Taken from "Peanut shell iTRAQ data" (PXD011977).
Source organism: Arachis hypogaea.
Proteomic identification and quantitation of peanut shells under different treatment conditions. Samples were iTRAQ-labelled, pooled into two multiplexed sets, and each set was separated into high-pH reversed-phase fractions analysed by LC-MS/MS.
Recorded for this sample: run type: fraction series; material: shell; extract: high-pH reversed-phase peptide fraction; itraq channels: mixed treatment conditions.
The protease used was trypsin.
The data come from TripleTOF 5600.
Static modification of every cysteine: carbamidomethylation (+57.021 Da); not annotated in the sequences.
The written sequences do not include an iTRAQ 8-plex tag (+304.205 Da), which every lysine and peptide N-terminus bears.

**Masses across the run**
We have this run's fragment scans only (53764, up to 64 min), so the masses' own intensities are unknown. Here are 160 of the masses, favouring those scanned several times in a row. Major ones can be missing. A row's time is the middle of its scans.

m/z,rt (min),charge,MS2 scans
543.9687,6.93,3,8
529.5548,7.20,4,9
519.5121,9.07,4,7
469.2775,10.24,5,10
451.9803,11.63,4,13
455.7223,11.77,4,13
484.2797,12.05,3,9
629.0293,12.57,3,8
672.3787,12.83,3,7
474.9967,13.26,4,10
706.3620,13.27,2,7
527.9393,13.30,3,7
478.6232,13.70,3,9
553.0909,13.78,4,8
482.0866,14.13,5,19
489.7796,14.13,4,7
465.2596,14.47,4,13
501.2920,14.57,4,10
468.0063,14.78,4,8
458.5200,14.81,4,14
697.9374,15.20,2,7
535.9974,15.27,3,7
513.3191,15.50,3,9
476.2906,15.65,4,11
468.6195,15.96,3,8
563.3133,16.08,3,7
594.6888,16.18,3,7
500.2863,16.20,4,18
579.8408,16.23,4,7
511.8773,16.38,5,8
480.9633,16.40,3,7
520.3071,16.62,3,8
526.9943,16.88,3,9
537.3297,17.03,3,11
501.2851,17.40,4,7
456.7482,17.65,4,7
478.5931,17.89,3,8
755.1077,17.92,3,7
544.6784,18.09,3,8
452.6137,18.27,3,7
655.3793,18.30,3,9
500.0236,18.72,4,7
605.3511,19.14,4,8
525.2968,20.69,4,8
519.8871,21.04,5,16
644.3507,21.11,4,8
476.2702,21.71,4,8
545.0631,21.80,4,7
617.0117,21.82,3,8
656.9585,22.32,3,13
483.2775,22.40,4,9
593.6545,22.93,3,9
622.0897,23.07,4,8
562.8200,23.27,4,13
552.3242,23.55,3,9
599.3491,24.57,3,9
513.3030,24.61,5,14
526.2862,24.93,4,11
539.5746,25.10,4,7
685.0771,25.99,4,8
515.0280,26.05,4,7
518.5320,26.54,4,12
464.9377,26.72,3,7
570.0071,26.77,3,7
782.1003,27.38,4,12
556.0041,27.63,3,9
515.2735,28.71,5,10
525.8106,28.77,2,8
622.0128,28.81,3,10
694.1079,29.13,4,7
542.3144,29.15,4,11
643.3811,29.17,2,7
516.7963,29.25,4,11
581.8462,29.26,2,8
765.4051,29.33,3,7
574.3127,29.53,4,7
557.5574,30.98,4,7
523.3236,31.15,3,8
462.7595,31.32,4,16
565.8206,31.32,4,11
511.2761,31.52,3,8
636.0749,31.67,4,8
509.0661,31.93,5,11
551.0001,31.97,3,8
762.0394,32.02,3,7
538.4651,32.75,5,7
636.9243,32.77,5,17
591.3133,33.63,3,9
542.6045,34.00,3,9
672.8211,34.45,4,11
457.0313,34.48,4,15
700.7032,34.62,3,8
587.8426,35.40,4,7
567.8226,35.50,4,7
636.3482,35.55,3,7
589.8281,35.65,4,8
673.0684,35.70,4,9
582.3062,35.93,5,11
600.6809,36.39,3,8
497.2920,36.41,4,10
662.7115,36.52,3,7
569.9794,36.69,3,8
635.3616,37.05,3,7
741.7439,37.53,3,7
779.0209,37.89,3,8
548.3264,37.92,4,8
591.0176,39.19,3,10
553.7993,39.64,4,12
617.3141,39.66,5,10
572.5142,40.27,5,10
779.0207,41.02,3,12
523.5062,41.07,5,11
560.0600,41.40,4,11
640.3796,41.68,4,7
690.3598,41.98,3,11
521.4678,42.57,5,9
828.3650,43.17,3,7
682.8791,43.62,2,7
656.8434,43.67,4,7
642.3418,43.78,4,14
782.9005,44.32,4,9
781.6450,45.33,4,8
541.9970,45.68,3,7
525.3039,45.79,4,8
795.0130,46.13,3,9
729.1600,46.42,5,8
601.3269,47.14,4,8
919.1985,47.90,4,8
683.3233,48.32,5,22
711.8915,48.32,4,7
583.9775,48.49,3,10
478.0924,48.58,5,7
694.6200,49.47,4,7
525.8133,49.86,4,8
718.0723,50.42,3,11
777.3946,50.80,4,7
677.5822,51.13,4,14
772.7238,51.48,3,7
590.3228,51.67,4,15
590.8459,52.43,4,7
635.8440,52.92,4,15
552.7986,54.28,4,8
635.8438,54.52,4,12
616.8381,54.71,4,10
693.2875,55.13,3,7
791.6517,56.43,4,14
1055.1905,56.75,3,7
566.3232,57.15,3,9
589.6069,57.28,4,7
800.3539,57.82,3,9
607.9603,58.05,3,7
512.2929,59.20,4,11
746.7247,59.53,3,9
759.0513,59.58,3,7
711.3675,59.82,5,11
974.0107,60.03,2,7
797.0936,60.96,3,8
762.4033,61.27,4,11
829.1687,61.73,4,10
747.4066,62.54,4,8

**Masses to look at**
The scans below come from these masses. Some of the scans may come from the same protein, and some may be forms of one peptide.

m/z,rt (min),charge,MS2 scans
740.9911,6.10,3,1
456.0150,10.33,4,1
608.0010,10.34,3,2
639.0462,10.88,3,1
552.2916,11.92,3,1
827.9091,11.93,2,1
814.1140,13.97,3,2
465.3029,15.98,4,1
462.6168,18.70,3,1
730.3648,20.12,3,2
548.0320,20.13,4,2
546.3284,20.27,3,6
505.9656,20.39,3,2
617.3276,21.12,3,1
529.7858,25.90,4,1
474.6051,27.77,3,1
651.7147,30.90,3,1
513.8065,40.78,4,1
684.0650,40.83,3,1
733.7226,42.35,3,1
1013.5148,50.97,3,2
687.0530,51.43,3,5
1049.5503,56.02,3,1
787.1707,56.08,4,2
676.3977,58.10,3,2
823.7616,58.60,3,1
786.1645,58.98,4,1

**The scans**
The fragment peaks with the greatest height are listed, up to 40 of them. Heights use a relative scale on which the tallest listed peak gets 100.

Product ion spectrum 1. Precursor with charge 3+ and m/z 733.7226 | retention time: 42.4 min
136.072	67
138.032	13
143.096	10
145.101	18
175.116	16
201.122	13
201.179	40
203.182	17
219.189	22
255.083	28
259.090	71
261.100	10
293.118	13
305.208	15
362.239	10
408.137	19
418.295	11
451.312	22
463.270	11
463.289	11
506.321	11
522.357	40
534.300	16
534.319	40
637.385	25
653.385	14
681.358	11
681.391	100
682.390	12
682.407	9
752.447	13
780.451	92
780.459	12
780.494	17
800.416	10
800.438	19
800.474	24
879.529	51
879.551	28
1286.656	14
Peak annotations:
y1	451.312
y2	522.357
y3	637.385
y4	800.438
b1	362.239
b2	463.289
b3	534.319
b4	681.391
b5	780.459
b6	879.529
b9	1286.656
a3	506.321
b4 M+1	682.390
Peptide: GTAFVVYEDIYDAK - confident, 99%

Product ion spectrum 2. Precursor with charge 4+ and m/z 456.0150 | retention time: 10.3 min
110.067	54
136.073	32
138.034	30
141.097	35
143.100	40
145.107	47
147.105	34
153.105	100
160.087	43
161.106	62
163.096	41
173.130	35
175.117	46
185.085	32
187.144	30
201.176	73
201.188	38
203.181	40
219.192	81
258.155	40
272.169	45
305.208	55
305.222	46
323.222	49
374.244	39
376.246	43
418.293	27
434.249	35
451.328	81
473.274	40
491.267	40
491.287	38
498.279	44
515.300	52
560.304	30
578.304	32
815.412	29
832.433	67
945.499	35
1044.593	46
Peak annotations:
y1	175.117
y2	272.169
y4	515.300
y4 2+	258.155
y7	832.433
y8	945.499
b1	376.246
y4-NH3	498.279
b3-NH3	560.304
intact tag	305.208
Peptide: ANSSLVLTTDSRPR - confident, 99%

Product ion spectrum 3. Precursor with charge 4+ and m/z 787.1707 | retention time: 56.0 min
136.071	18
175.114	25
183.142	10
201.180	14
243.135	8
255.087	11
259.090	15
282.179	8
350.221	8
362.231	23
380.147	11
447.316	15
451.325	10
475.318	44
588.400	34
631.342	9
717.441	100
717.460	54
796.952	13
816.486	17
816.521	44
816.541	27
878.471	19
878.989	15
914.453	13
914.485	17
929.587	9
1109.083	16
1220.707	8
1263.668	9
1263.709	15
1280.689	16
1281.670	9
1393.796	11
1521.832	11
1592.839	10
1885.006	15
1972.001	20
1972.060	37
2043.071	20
Peak annotations:
y5	631.342
y8	914.453
y11	1280.689
y12	1393.796
y13	1521.832
y14 2+	796.952
y15 2+	878.471
y16	1885.006
y17	1972.001
y18	2043.071
b1	362.231
b2	475.318
b3	588.400
b4	717.441
b5	816.521
b6	929.587
y4-NH3 2+	243.135
y11-NH3	1263.668
a2	447.316
int EE	259.090
int SEY	380.147
Peptide: GLLEVLSSASEYAQLPIRPGEEEVVR - confident, 99%

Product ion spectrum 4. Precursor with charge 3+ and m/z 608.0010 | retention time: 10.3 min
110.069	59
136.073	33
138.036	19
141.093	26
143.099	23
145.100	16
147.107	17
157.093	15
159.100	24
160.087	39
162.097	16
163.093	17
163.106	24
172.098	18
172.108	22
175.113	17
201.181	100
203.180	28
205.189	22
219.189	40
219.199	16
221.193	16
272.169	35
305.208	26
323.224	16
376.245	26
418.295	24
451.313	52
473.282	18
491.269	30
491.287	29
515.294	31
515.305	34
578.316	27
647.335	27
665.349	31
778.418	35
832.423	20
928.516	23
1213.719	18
Compared with scan 2, the neutral mass is about 0.95 Da heavier. Recurring here: scan 2's b1, y2, y4 and y7.
Peak annotations:
y2	272.169
y4	515.305
y7	832.423
b1	376.245
b2	491.269
b3	578.316
b4	665.349
b5	778.418
b4-H2O	647.335
intact tag	305.208
Peptide: AN(deam)SSLVLTTDSRPR - confident, 98%

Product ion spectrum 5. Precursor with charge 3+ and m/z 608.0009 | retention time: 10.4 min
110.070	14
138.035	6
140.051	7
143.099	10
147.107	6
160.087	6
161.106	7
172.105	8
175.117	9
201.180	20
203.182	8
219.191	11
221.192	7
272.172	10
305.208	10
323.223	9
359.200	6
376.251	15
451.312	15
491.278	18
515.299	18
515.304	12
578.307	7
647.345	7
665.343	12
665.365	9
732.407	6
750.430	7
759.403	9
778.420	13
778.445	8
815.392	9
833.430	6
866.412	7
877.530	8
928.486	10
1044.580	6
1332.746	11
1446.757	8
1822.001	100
The same precursor as scan 4 and at about the same time. The peaks in common include scan 4's b1, b2, b3, b4, b5, y2 and y4.
Peak annotations:
y1	175.117
y2	272.172
y4	515.304
y9	1044.580
y13	1446.757
b1	376.251
b2	491.278
b3	578.307
b4	665.343
b5	778.420
y7-NH3	815.392
y8-NH3	928.486
a5	750.430
prec	1822.001
Peptide: AN(deam)SSLVLTTDSRPR - confident, 98%

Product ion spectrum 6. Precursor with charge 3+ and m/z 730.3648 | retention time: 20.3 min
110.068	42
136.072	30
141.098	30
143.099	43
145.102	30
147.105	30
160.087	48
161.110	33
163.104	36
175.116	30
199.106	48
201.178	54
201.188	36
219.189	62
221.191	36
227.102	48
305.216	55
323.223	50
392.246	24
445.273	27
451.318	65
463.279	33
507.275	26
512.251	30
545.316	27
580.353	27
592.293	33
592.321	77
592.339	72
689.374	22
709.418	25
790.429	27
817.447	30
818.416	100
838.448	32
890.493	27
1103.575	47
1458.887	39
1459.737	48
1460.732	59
Peak annotations:
y1	451.318
y2	580.353
y4	838.448
b1	392.246
b2	463.279
b3	592.321
b4	689.374
b5	818.416
y7-H2O 2+	592.293
b2-H2O	445.273
Peptide: SAEPEVADFTEEEK - confident, 99%

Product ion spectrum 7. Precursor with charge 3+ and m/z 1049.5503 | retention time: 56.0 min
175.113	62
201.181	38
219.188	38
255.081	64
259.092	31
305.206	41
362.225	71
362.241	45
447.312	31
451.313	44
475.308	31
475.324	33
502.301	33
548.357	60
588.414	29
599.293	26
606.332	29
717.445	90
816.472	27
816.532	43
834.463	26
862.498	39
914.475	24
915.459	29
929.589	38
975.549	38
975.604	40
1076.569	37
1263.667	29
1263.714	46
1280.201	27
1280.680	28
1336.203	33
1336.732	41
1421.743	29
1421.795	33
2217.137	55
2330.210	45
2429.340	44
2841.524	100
Peak annotations:
y4	502.301
y8	914.475
y11	1280.680
y20	2217.137
y21	2330.210
y24 2+	1336.203
b1	362.241
b2	475.324
b3	588.414
b4	717.445
b6	929.589
y11-NH3	1263.667
Peptide: GLLEVLSSASEYAQLPIRPGEEEVVR at M+1 - leaning, 75% or GLLEVLSSASEYAQ(deam)LPIRPGEEEVVR - doubtful, 10%
Either deamidation, or the instrument picked a heavier isotope.

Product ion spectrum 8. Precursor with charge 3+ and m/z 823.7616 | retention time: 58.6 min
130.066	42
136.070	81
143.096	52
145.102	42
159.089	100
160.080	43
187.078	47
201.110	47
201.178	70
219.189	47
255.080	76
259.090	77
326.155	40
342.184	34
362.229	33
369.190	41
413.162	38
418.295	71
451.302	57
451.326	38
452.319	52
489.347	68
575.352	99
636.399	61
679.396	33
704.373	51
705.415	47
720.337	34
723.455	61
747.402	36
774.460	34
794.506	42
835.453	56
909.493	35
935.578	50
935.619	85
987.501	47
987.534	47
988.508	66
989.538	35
Peak annotations:
y5	575.352
y9	987.501
b1	418.295
b3	636.399
b6	935.578
b4-H2O	705.415
int PEAD	413.162
imm. W	159.089
Peptide: LAFSVIWEMTPEADIVSTR - leaning, 70%

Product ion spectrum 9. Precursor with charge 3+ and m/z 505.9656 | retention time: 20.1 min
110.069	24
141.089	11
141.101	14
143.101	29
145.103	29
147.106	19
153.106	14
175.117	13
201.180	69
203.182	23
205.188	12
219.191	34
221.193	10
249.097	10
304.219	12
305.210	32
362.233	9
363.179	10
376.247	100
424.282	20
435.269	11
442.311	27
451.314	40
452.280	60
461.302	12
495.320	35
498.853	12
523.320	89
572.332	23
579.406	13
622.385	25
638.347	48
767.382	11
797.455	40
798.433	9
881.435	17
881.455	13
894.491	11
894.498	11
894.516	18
Peak annotations:
y1	175.117
y3	435.269
y4	572.332
y6	797.455
y7	894.498
b1	376.247
b2	523.320
b3	622.385
a2	495.320
int PQH	363.179
imm. H	110.069
Peptide: AFVPPQHFIR - confident, 99%

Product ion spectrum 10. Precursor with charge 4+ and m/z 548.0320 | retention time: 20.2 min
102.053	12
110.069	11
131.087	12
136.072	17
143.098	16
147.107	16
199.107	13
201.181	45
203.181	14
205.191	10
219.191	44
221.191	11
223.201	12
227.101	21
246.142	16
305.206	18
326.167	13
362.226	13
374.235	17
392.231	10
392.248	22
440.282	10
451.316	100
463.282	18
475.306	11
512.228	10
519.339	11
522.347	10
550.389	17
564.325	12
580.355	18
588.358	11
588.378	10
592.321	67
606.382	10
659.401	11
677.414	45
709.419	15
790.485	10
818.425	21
Same neutral mass as scan 6, in a different charge state and at about the same time. Shared peaks include that scan's b1, b2, b3, b5, y1 and y2.
Peak annotations:
y1	451.316
y2	580.355
b1	392.248
b2	463.282
b3	592.321
b5	818.425
a3	564.325
Peptide: SAEPEVADFTEEEK - fairly confident, 90%

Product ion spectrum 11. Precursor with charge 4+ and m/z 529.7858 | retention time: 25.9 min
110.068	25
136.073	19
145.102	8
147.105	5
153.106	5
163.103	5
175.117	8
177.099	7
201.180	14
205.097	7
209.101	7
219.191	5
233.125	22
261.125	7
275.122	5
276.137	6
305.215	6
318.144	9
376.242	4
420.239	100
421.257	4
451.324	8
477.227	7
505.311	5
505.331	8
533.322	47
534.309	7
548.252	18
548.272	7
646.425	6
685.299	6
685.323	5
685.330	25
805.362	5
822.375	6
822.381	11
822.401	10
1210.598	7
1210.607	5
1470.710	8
Peak annotations:
y1	175.117
y4	477.227
y5	548.252
y6	685.323
y7	822.381
y11	1210.598
y13	1470.710
b1	420.239
b2	533.322
y7-NH3	805.362
a2	505.331
int GF	205.097
int PY	261.125
int GFA	276.137
int PYG	318.144
imm. H	110.068
imm. Y	136.073
intact tag	305.215
Peptide: DLLPYGFAIHHAGMNR - confident, 99%

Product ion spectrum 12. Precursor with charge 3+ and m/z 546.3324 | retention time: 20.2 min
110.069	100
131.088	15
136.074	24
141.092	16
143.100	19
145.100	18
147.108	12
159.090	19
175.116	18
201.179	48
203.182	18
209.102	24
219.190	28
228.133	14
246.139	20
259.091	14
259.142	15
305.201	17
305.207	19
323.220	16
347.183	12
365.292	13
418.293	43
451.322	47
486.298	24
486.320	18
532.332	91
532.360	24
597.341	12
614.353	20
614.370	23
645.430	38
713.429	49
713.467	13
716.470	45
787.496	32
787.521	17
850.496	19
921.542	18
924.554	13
Peak annotations:
y1	175.116
y4	486.298
y5	614.370
y6	713.429
y7	850.496
y8	921.542
b1	418.293
b2	532.332
b3	645.430
b4	716.470
b5	787.496
b6	924.554
y2-NH3	259.142
y5-NH3	597.341
int AH	209.102
int NL	228.133
imm. H	110.069
Peptide: LNLAAHVQPITR - confident, 99%

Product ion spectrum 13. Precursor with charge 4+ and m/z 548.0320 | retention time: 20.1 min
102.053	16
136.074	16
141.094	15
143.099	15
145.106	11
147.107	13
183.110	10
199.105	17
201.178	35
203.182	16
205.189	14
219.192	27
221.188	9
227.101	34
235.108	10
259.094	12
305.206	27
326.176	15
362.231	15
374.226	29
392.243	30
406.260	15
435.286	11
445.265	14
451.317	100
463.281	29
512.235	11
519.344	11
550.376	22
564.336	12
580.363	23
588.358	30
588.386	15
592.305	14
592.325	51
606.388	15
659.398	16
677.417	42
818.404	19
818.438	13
The same precursor as scan 10 and at about the same time. Recurring here: scan 10's b1, b2, b3, y1 and y2.
Peak annotations:
y1	451.317
y2	580.363
b1	392.243
b2	463.281
b3	592.325
b5	818.404
b2-H2O	445.265
a2	435.286
a3	564.336
int PEVAD	512.235
Peptide: SAEPEVADFTEEEK - fairly confident, 90%

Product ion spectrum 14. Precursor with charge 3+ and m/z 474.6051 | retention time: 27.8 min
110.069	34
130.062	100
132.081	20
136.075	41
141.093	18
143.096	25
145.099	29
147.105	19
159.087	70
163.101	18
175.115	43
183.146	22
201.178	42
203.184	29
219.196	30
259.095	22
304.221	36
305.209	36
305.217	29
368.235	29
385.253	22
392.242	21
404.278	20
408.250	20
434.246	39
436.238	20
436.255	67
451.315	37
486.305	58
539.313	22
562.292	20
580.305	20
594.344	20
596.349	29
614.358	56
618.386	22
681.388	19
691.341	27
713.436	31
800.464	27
Peak annotations:
y3	385.253
y4	486.305
y5	614.358
y6	713.436
y7	800.464
b1	436.255
y3-NH3	368.235
y5-H2O	596.349
b3-H2O	691.341
a2	594.344
Peptide: MWSVQTPLR - confident, 99%

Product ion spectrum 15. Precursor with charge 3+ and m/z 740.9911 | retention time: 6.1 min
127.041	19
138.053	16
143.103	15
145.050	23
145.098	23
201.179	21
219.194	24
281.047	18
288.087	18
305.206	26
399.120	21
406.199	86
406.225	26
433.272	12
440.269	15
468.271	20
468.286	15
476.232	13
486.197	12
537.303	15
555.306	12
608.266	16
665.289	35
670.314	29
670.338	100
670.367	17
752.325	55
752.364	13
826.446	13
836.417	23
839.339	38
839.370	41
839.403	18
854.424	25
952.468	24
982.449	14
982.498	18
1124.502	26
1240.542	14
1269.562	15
Peak annotations:
y4	406.199
y6	608.266
y7	665.289
y8	752.325
y9	839.339
y12	1124.502
b1	468.271
b2	555.306
b3	670.338
b5	854.424
b6	982.498
b9	1269.562
b2-H2O	537.303
b5-H2O	836.417
Peptide: YSDPSQN(deam)GDLSSGSN(deam)SGSR - fairly confident, 95%

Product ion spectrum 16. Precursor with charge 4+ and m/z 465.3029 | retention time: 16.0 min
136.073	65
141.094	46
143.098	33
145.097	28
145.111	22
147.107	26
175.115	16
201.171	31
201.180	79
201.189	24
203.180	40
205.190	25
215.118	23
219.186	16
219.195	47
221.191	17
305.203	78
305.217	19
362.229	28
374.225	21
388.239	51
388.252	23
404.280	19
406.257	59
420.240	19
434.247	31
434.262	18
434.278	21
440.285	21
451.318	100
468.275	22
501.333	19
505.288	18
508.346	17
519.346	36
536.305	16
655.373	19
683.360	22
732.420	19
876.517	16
Peak annotations:
y1	451.318
b1	406.257
b2	519.346
b2-H2O	501.333
Peptide: TLLEDVKK - tentative, 50%

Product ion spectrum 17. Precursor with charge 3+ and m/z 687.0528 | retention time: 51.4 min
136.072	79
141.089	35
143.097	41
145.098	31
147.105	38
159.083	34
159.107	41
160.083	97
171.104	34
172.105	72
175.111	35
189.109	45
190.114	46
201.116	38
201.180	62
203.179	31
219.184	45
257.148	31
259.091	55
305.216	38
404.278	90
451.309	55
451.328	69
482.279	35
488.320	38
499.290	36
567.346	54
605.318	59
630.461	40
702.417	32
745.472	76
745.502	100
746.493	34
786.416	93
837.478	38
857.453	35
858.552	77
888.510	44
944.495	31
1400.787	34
Peak annotations:
y5	499.290
y8	786.416
y9	857.453
y10	944.495
b1	404.278
b3	630.461
b4	745.472
b5	858.552
y5-NH3	482.279
Peptide: VLLDIVSASAN(deam)ATPGLGR - leaning, 80%

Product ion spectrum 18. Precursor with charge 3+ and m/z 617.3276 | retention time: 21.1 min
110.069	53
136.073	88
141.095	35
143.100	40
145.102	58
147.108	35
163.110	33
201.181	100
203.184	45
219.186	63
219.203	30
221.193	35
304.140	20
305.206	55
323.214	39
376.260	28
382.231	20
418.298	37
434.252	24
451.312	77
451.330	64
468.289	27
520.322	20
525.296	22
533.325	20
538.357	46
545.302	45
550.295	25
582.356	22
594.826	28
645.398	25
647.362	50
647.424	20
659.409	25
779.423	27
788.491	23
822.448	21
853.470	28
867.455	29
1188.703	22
Peak annotations: -
Peptide: unassigned

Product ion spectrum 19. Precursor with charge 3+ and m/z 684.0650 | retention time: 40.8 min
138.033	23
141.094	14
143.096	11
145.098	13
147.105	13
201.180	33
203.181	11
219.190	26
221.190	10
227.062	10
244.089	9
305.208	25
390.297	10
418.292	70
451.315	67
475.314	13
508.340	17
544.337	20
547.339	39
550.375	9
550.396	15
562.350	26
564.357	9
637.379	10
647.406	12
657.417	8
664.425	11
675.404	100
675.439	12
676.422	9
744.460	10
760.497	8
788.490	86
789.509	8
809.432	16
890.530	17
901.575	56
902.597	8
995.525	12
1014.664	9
Peak annotations:
y1	451.315
y2	550.396
y3	664.425
b1	418.292
b2	547.339
b3	675.404
b4	788.490
b5	901.575
b6	1014.664
a1	390.297
a3	647.406
a4	760.497
Peptide: IEQLLLEDQNVK - confident, 99%

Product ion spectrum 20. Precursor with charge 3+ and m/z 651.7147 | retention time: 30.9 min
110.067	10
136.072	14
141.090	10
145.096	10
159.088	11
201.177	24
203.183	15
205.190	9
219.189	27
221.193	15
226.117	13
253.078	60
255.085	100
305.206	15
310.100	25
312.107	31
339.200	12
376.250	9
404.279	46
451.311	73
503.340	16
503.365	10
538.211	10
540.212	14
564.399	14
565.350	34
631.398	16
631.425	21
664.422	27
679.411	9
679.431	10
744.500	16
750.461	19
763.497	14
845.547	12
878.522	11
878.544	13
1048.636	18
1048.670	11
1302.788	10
Peak annotations:
y1	451.311
y2	564.399
y3	679.431
y4	750.461
b1	404.279
b2	503.340
b3	631.398
b4	744.500
b5	845.547
Peptide: VVQLTGETAADLK - confident, 99%

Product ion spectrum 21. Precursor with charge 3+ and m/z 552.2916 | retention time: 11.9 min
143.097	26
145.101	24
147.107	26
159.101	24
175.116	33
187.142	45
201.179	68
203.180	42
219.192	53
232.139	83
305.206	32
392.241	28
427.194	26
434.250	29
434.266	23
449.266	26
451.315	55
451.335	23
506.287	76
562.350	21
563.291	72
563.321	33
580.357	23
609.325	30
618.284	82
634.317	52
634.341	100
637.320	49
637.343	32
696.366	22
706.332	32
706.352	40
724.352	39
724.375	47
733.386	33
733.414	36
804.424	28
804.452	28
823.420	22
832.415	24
Peak annotations:
y1	175.116
y2	232.139
y6	618.284
y8	832.415
b1	392.241
b2	449.266
b3	506.287
b4	637.320
b5	724.352
b6	823.420
y4-NH3	427.194
b5-H2O	706.352
a4	609.325
Peptide: SGGMSVTLSSPDGR - confident, 99%

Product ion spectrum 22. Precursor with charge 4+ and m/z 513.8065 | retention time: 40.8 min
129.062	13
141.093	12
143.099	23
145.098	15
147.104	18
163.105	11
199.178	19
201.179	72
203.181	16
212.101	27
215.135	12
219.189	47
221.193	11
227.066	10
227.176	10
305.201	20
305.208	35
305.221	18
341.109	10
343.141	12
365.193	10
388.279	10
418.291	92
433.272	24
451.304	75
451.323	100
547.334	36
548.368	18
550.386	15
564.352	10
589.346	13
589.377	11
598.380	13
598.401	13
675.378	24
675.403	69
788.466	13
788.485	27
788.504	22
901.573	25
Peak annotations:
y1	451.323
y2	550.386
b1	418.291
b2	547.334
b3	675.403
b4	788.485
b5	901.573
Peptide: IEQLLLEDQNVK at M+2 - fairly confident, 90% or IEQLLLEDQN(deam)VK at M+1 - doubtful, 5%
Either deamidation, or the instrument picked a heavier isotope.

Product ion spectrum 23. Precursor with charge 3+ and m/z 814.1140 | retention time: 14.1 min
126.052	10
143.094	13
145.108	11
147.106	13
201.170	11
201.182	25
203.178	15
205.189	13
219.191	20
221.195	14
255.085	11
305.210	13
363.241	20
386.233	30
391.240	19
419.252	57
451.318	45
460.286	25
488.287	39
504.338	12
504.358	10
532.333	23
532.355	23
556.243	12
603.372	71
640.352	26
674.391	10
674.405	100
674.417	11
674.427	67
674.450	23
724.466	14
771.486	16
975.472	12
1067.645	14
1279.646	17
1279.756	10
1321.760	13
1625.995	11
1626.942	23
Peak annotations:
y1	451.318
y10 2+	640.352
b1	419.252
b2	532.333
b3	603.372
b4	674.417
a2	504.338
int PPPPV	488.287
intact tag	305.210
Peptide: NIAAPPPPVPN(deam)GSAQSSVK - tentative, 60% or NIAAPPPPVPNGSAQ(deam)SSVK - doubtful, 5%
Too few site-determining ions to place the modification firmly.

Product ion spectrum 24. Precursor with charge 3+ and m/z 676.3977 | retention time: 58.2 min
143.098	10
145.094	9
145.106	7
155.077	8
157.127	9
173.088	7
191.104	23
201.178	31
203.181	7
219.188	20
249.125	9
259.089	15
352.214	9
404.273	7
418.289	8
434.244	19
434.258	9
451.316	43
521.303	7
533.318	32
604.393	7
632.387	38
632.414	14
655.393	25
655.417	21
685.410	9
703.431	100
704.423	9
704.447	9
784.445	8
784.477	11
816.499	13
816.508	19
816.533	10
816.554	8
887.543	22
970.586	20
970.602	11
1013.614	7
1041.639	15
Peak annotations:
y1	451.316
y4	784.445
b1	434.258
b2	533.318
b3	632.387
b4	703.431
b5	816.508
b6	887.543
b4-H2O	685.410
b7-H2O	970.586
a3	604.393
Peptide: EVVAIATAALEGFK - confident, 99%

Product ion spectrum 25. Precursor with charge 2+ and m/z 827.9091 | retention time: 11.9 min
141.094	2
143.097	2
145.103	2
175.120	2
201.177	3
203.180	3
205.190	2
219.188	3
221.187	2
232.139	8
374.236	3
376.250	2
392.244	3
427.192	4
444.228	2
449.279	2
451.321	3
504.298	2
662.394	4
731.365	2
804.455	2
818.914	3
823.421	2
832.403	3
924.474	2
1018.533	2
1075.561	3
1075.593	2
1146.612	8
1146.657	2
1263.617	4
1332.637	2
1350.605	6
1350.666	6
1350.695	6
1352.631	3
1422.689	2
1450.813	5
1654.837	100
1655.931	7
Same neutral mass as scan 21, at another charge and at about the same time. Shared peaks include that scan's b1, b6, y1, y2 and y8.
Peak annotations:
y1	175.120
y2	232.139
y4	444.228
y7	731.365
y8	832.403
y10	1018.533
y13	1263.617
b1	392.244
b6	823.421
b7	924.474
y4-NH3	427.192
prec-H2O 2+	818.914
prec	1654.837
Peptide: SGGMSVTLSSPDGR - confident, 99%

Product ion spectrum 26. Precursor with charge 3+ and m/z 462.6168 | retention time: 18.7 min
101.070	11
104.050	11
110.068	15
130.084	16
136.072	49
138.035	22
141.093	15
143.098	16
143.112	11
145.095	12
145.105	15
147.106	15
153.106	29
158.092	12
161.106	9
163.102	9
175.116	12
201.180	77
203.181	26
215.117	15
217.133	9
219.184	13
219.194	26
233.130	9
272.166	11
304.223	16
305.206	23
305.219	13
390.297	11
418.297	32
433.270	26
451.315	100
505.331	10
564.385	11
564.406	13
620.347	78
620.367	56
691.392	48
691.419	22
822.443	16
Peak annotations:
y1	451.315
y2	564.406
b1	418.297
b2	505.331
b3	620.347
b4	691.392
b5	822.443
a1	390.297
Peptide: ISDAMLK - confident, 99%

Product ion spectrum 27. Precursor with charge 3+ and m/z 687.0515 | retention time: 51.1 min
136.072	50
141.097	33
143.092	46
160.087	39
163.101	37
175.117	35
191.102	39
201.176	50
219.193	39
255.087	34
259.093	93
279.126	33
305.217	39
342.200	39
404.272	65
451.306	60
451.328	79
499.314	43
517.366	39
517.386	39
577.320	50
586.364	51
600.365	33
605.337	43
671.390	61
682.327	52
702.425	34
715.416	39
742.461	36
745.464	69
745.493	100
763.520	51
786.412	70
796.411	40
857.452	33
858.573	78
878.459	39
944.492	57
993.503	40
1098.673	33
Peak annotations:
y1	175.117
y7	671.390
y8	786.412
y9	857.452
y10	944.492
b2	517.366
b4	745.464
b5	858.573
Peptide: VLLDIVSASAN(deam)ATPGLGR - fairly confident, 85%

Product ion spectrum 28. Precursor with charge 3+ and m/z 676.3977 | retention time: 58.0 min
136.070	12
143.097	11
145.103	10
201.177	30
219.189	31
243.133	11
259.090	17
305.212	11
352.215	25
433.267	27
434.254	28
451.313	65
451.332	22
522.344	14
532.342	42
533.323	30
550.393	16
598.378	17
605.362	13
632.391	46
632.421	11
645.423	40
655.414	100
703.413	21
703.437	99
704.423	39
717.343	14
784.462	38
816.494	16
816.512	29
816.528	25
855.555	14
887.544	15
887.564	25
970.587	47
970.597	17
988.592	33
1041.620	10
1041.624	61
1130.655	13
Same precursor as scan 24 and at about the same time. Shared peaks include that scan's b1, b2, b3, b4, b5, b6, y1 and y4.
Peak annotations:
y1	451.313
y2	598.378
y3	655.414
y4	784.462
b1	434.254
b2	533.323
b3	632.391
b4	703.437
b5	816.512
b6	887.544
b7	988.592
b9	1130.655
b7-H2O	970.587
b8-H2O	1041.624
int LE	243.133
intact tag	305.212
Peptide: EVVAIATAALEGFK - confident, 99%

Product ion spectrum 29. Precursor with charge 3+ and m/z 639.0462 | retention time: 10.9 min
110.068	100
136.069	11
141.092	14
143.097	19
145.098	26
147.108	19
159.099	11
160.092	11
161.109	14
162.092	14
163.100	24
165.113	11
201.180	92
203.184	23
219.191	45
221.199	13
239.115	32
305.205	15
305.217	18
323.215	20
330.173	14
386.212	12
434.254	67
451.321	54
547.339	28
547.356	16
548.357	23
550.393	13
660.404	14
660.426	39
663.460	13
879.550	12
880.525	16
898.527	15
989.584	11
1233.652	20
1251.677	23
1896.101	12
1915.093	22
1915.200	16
Peak annotations:
y1	451.321
y2	550.393
y3	663.460
y5	879.550
b1	434.254
b2	547.339
b3	660.426
b5	898.527
b8	1251.677
b5-H2O	880.525
b8-H2O	1233.652
Peptide: EILHTHTDLVK at M+1 - confident, 99%

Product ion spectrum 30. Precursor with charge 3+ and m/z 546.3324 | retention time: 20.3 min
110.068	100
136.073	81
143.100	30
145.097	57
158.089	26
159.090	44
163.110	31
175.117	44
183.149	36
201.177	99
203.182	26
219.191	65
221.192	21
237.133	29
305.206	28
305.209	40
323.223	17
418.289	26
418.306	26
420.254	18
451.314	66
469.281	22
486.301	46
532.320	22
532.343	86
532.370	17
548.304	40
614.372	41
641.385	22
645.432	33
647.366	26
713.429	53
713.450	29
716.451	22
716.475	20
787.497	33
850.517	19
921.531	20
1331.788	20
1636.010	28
Same precursor as scan 12 and at about the same time. The peaks in common include scan 12's b2, b3, b5, y1, y4, y5, y6 and y8.
Peak annotations:
y1	175.117
y4	486.301
y5	614.372
y6	713.429
y8	921.531
b1	418.289
b2	532.343
b3	645.432
b4	716.451
b5	787.497
y4-NH3	469.281
Peptide: LNLAAHVQPITR - confident, 99%

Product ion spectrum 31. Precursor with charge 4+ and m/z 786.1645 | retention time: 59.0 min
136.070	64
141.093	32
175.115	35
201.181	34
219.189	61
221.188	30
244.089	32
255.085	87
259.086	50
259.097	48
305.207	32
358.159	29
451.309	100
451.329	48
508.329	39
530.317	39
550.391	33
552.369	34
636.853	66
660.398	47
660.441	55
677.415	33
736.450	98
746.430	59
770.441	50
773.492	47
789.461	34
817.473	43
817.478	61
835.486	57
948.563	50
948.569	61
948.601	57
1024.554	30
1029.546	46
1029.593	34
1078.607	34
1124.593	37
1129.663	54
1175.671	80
Peak annotations:
y1	451.309
y2	552.369
y4	736.450
y8	1078.607
y9	1175.671
y10 2+	636.853
b4	677.415
b6	835.486
b7	948.569
y5-H2O	789.461
b5-H2O	746.430
b6-H2O	817.473
Peptide: STIASALISAVDSFSDPPPSSAPSTK - fairly confident, 90%

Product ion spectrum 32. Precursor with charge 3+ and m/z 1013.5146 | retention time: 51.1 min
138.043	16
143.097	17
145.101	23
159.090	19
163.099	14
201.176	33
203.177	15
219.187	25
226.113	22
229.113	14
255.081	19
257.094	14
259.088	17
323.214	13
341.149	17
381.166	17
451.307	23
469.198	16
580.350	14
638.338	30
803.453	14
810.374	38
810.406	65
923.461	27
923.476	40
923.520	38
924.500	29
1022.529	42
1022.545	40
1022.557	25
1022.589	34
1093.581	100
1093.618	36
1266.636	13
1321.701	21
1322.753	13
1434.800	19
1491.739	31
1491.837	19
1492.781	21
Peak annotations:
y2	580.350
y7	1266.636
y9	1491.739
b3	638.338
b5	810.406
b6	923.476
b7	1022.545
b8	1093.581
b10	1321.701
b11	1434.800
imm. W	159.090
Peptide: AFDGDIVAVELLPQDQWQEEK - confident, 99%

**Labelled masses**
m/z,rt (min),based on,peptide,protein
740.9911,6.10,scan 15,YSDPSQN(deam)GDLSSGSN(deam)SGSR,a variant or close relative of dynamin GTPase (A0A445C0J8)
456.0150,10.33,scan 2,ANSSLVLTTDSRPR,RNA helicase (A0A445E5A4)
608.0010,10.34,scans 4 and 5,AN(deam)SSLVLTTDSRPR,RNA helicase (A0A445E5A4)
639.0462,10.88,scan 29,EILHTHTDLVK at M+1,RNA helicase (A0A445E5A4)
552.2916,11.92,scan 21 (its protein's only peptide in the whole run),SGGMSVTLSSPDGR,AT-hook motif nuclear-localized protein (A0A445DE07) (rests on one peptide)
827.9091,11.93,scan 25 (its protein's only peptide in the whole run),SGGMSVTLSSPDGR,AT-hook motif nuclear-localized protein (A0A445DE07) (rests on one peptide)
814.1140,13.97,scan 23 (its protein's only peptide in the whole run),NIAAPPPPVPN(deam)GSAQSSVK (uncertain),"C3H1-type domain-containing protein (A0A444YH75), if the peptide is right (rests on one peptide)"
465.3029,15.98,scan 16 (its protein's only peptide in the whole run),TLLEDVKK (uncertain),"Aminotransferase class V domain-containing protein (A0A445C415), if the peptide is right (rests on one peptide)"
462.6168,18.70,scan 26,ISDAMLK,RNA helicase (A0A445E5A4)
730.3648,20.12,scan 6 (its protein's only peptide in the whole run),SAEPEVADFTEEEK,STI1 domain-containing protein (A0A445ASP6) (rests on one peptide)
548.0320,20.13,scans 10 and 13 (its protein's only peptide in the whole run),SAEPEVADFTEEEK,STI1 domain-containing protein (A0A445ASP6) (rests on one peptide)
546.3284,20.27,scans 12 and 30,LNLAAHVQPITR,RNA helicase (A0A445E5A4)
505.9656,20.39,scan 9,AFVPPQHFIR,dynamin GTPase (A0A445C0J8)
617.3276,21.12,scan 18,no label,-
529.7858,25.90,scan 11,DLLPYGFAIHHAGMNR,RNA helicase (A0A445E5A4)
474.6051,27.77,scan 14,MWSVQTPLR,RNA helicase (A0A445E5A4)
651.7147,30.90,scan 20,VVQLTGETAADLK,RNA helicase (A0A445E5A4)
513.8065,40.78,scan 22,IEQLLLEDQNVK at M+2,dynamin GTPase (A0A445C0J8)
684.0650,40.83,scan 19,IEQLLLEDQNVK,dynamin GTPase (A0A445C0J8)
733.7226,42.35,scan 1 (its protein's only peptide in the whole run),GTAFVVYEDIYDAK,RRM domain-containing protein (A0A445C443) (rests on one peptide)
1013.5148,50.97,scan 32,AFDGDIVAVELLPQDQWQEEK,Uncharacterized protein (A0A445EU15)
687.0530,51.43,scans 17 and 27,VLLDIVSASAN(deam)ATPGLGR,dynamin GTPase (A0A445C0J8)
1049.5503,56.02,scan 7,GLLEVLSSASEYAQLPIRPGEEEVVR at M+1 (uncertain),RNA helicase (A0A445E5A4)
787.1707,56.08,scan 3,GLLEVLSSASEYAQLPIRPGEEEVVR,RNA helicase (A0A445E5A4)
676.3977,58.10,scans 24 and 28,EVVAIATAALEGFK,dynamin GTPase (A0A445C0J8)
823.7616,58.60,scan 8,LAFSVIWEMTPEADIVSTR (uncertain),"Uncharacterized protein (A0A445EU15), if the peptide is right"
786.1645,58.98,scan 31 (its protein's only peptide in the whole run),STIASALISAVDSFSDPPPSSAPSTK,Amine oxidase (A0A444Z768) (rests on one peptide)

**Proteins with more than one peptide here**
- Scans 2, 3, 4, 5, 7, 11, 12, 14, 20, 26, 29 and 30: 8 peptides of RNA helicase (Ahy_A02g004964, A0A445E5A4). These scans cover residues 21-34, 794-804, 810-825, 1192-1200, 1254-1265, 1476-1488, 1676-1682 and 1916-1941 of its 2215 residues.
- Scans 9, 15, 19, 22, 24, 27 and 28: 5 peptides of dynamin GTPase (Ahy_A08g040720, A0A445C0J8) or of its close relatives. Scan 17 may belong here too.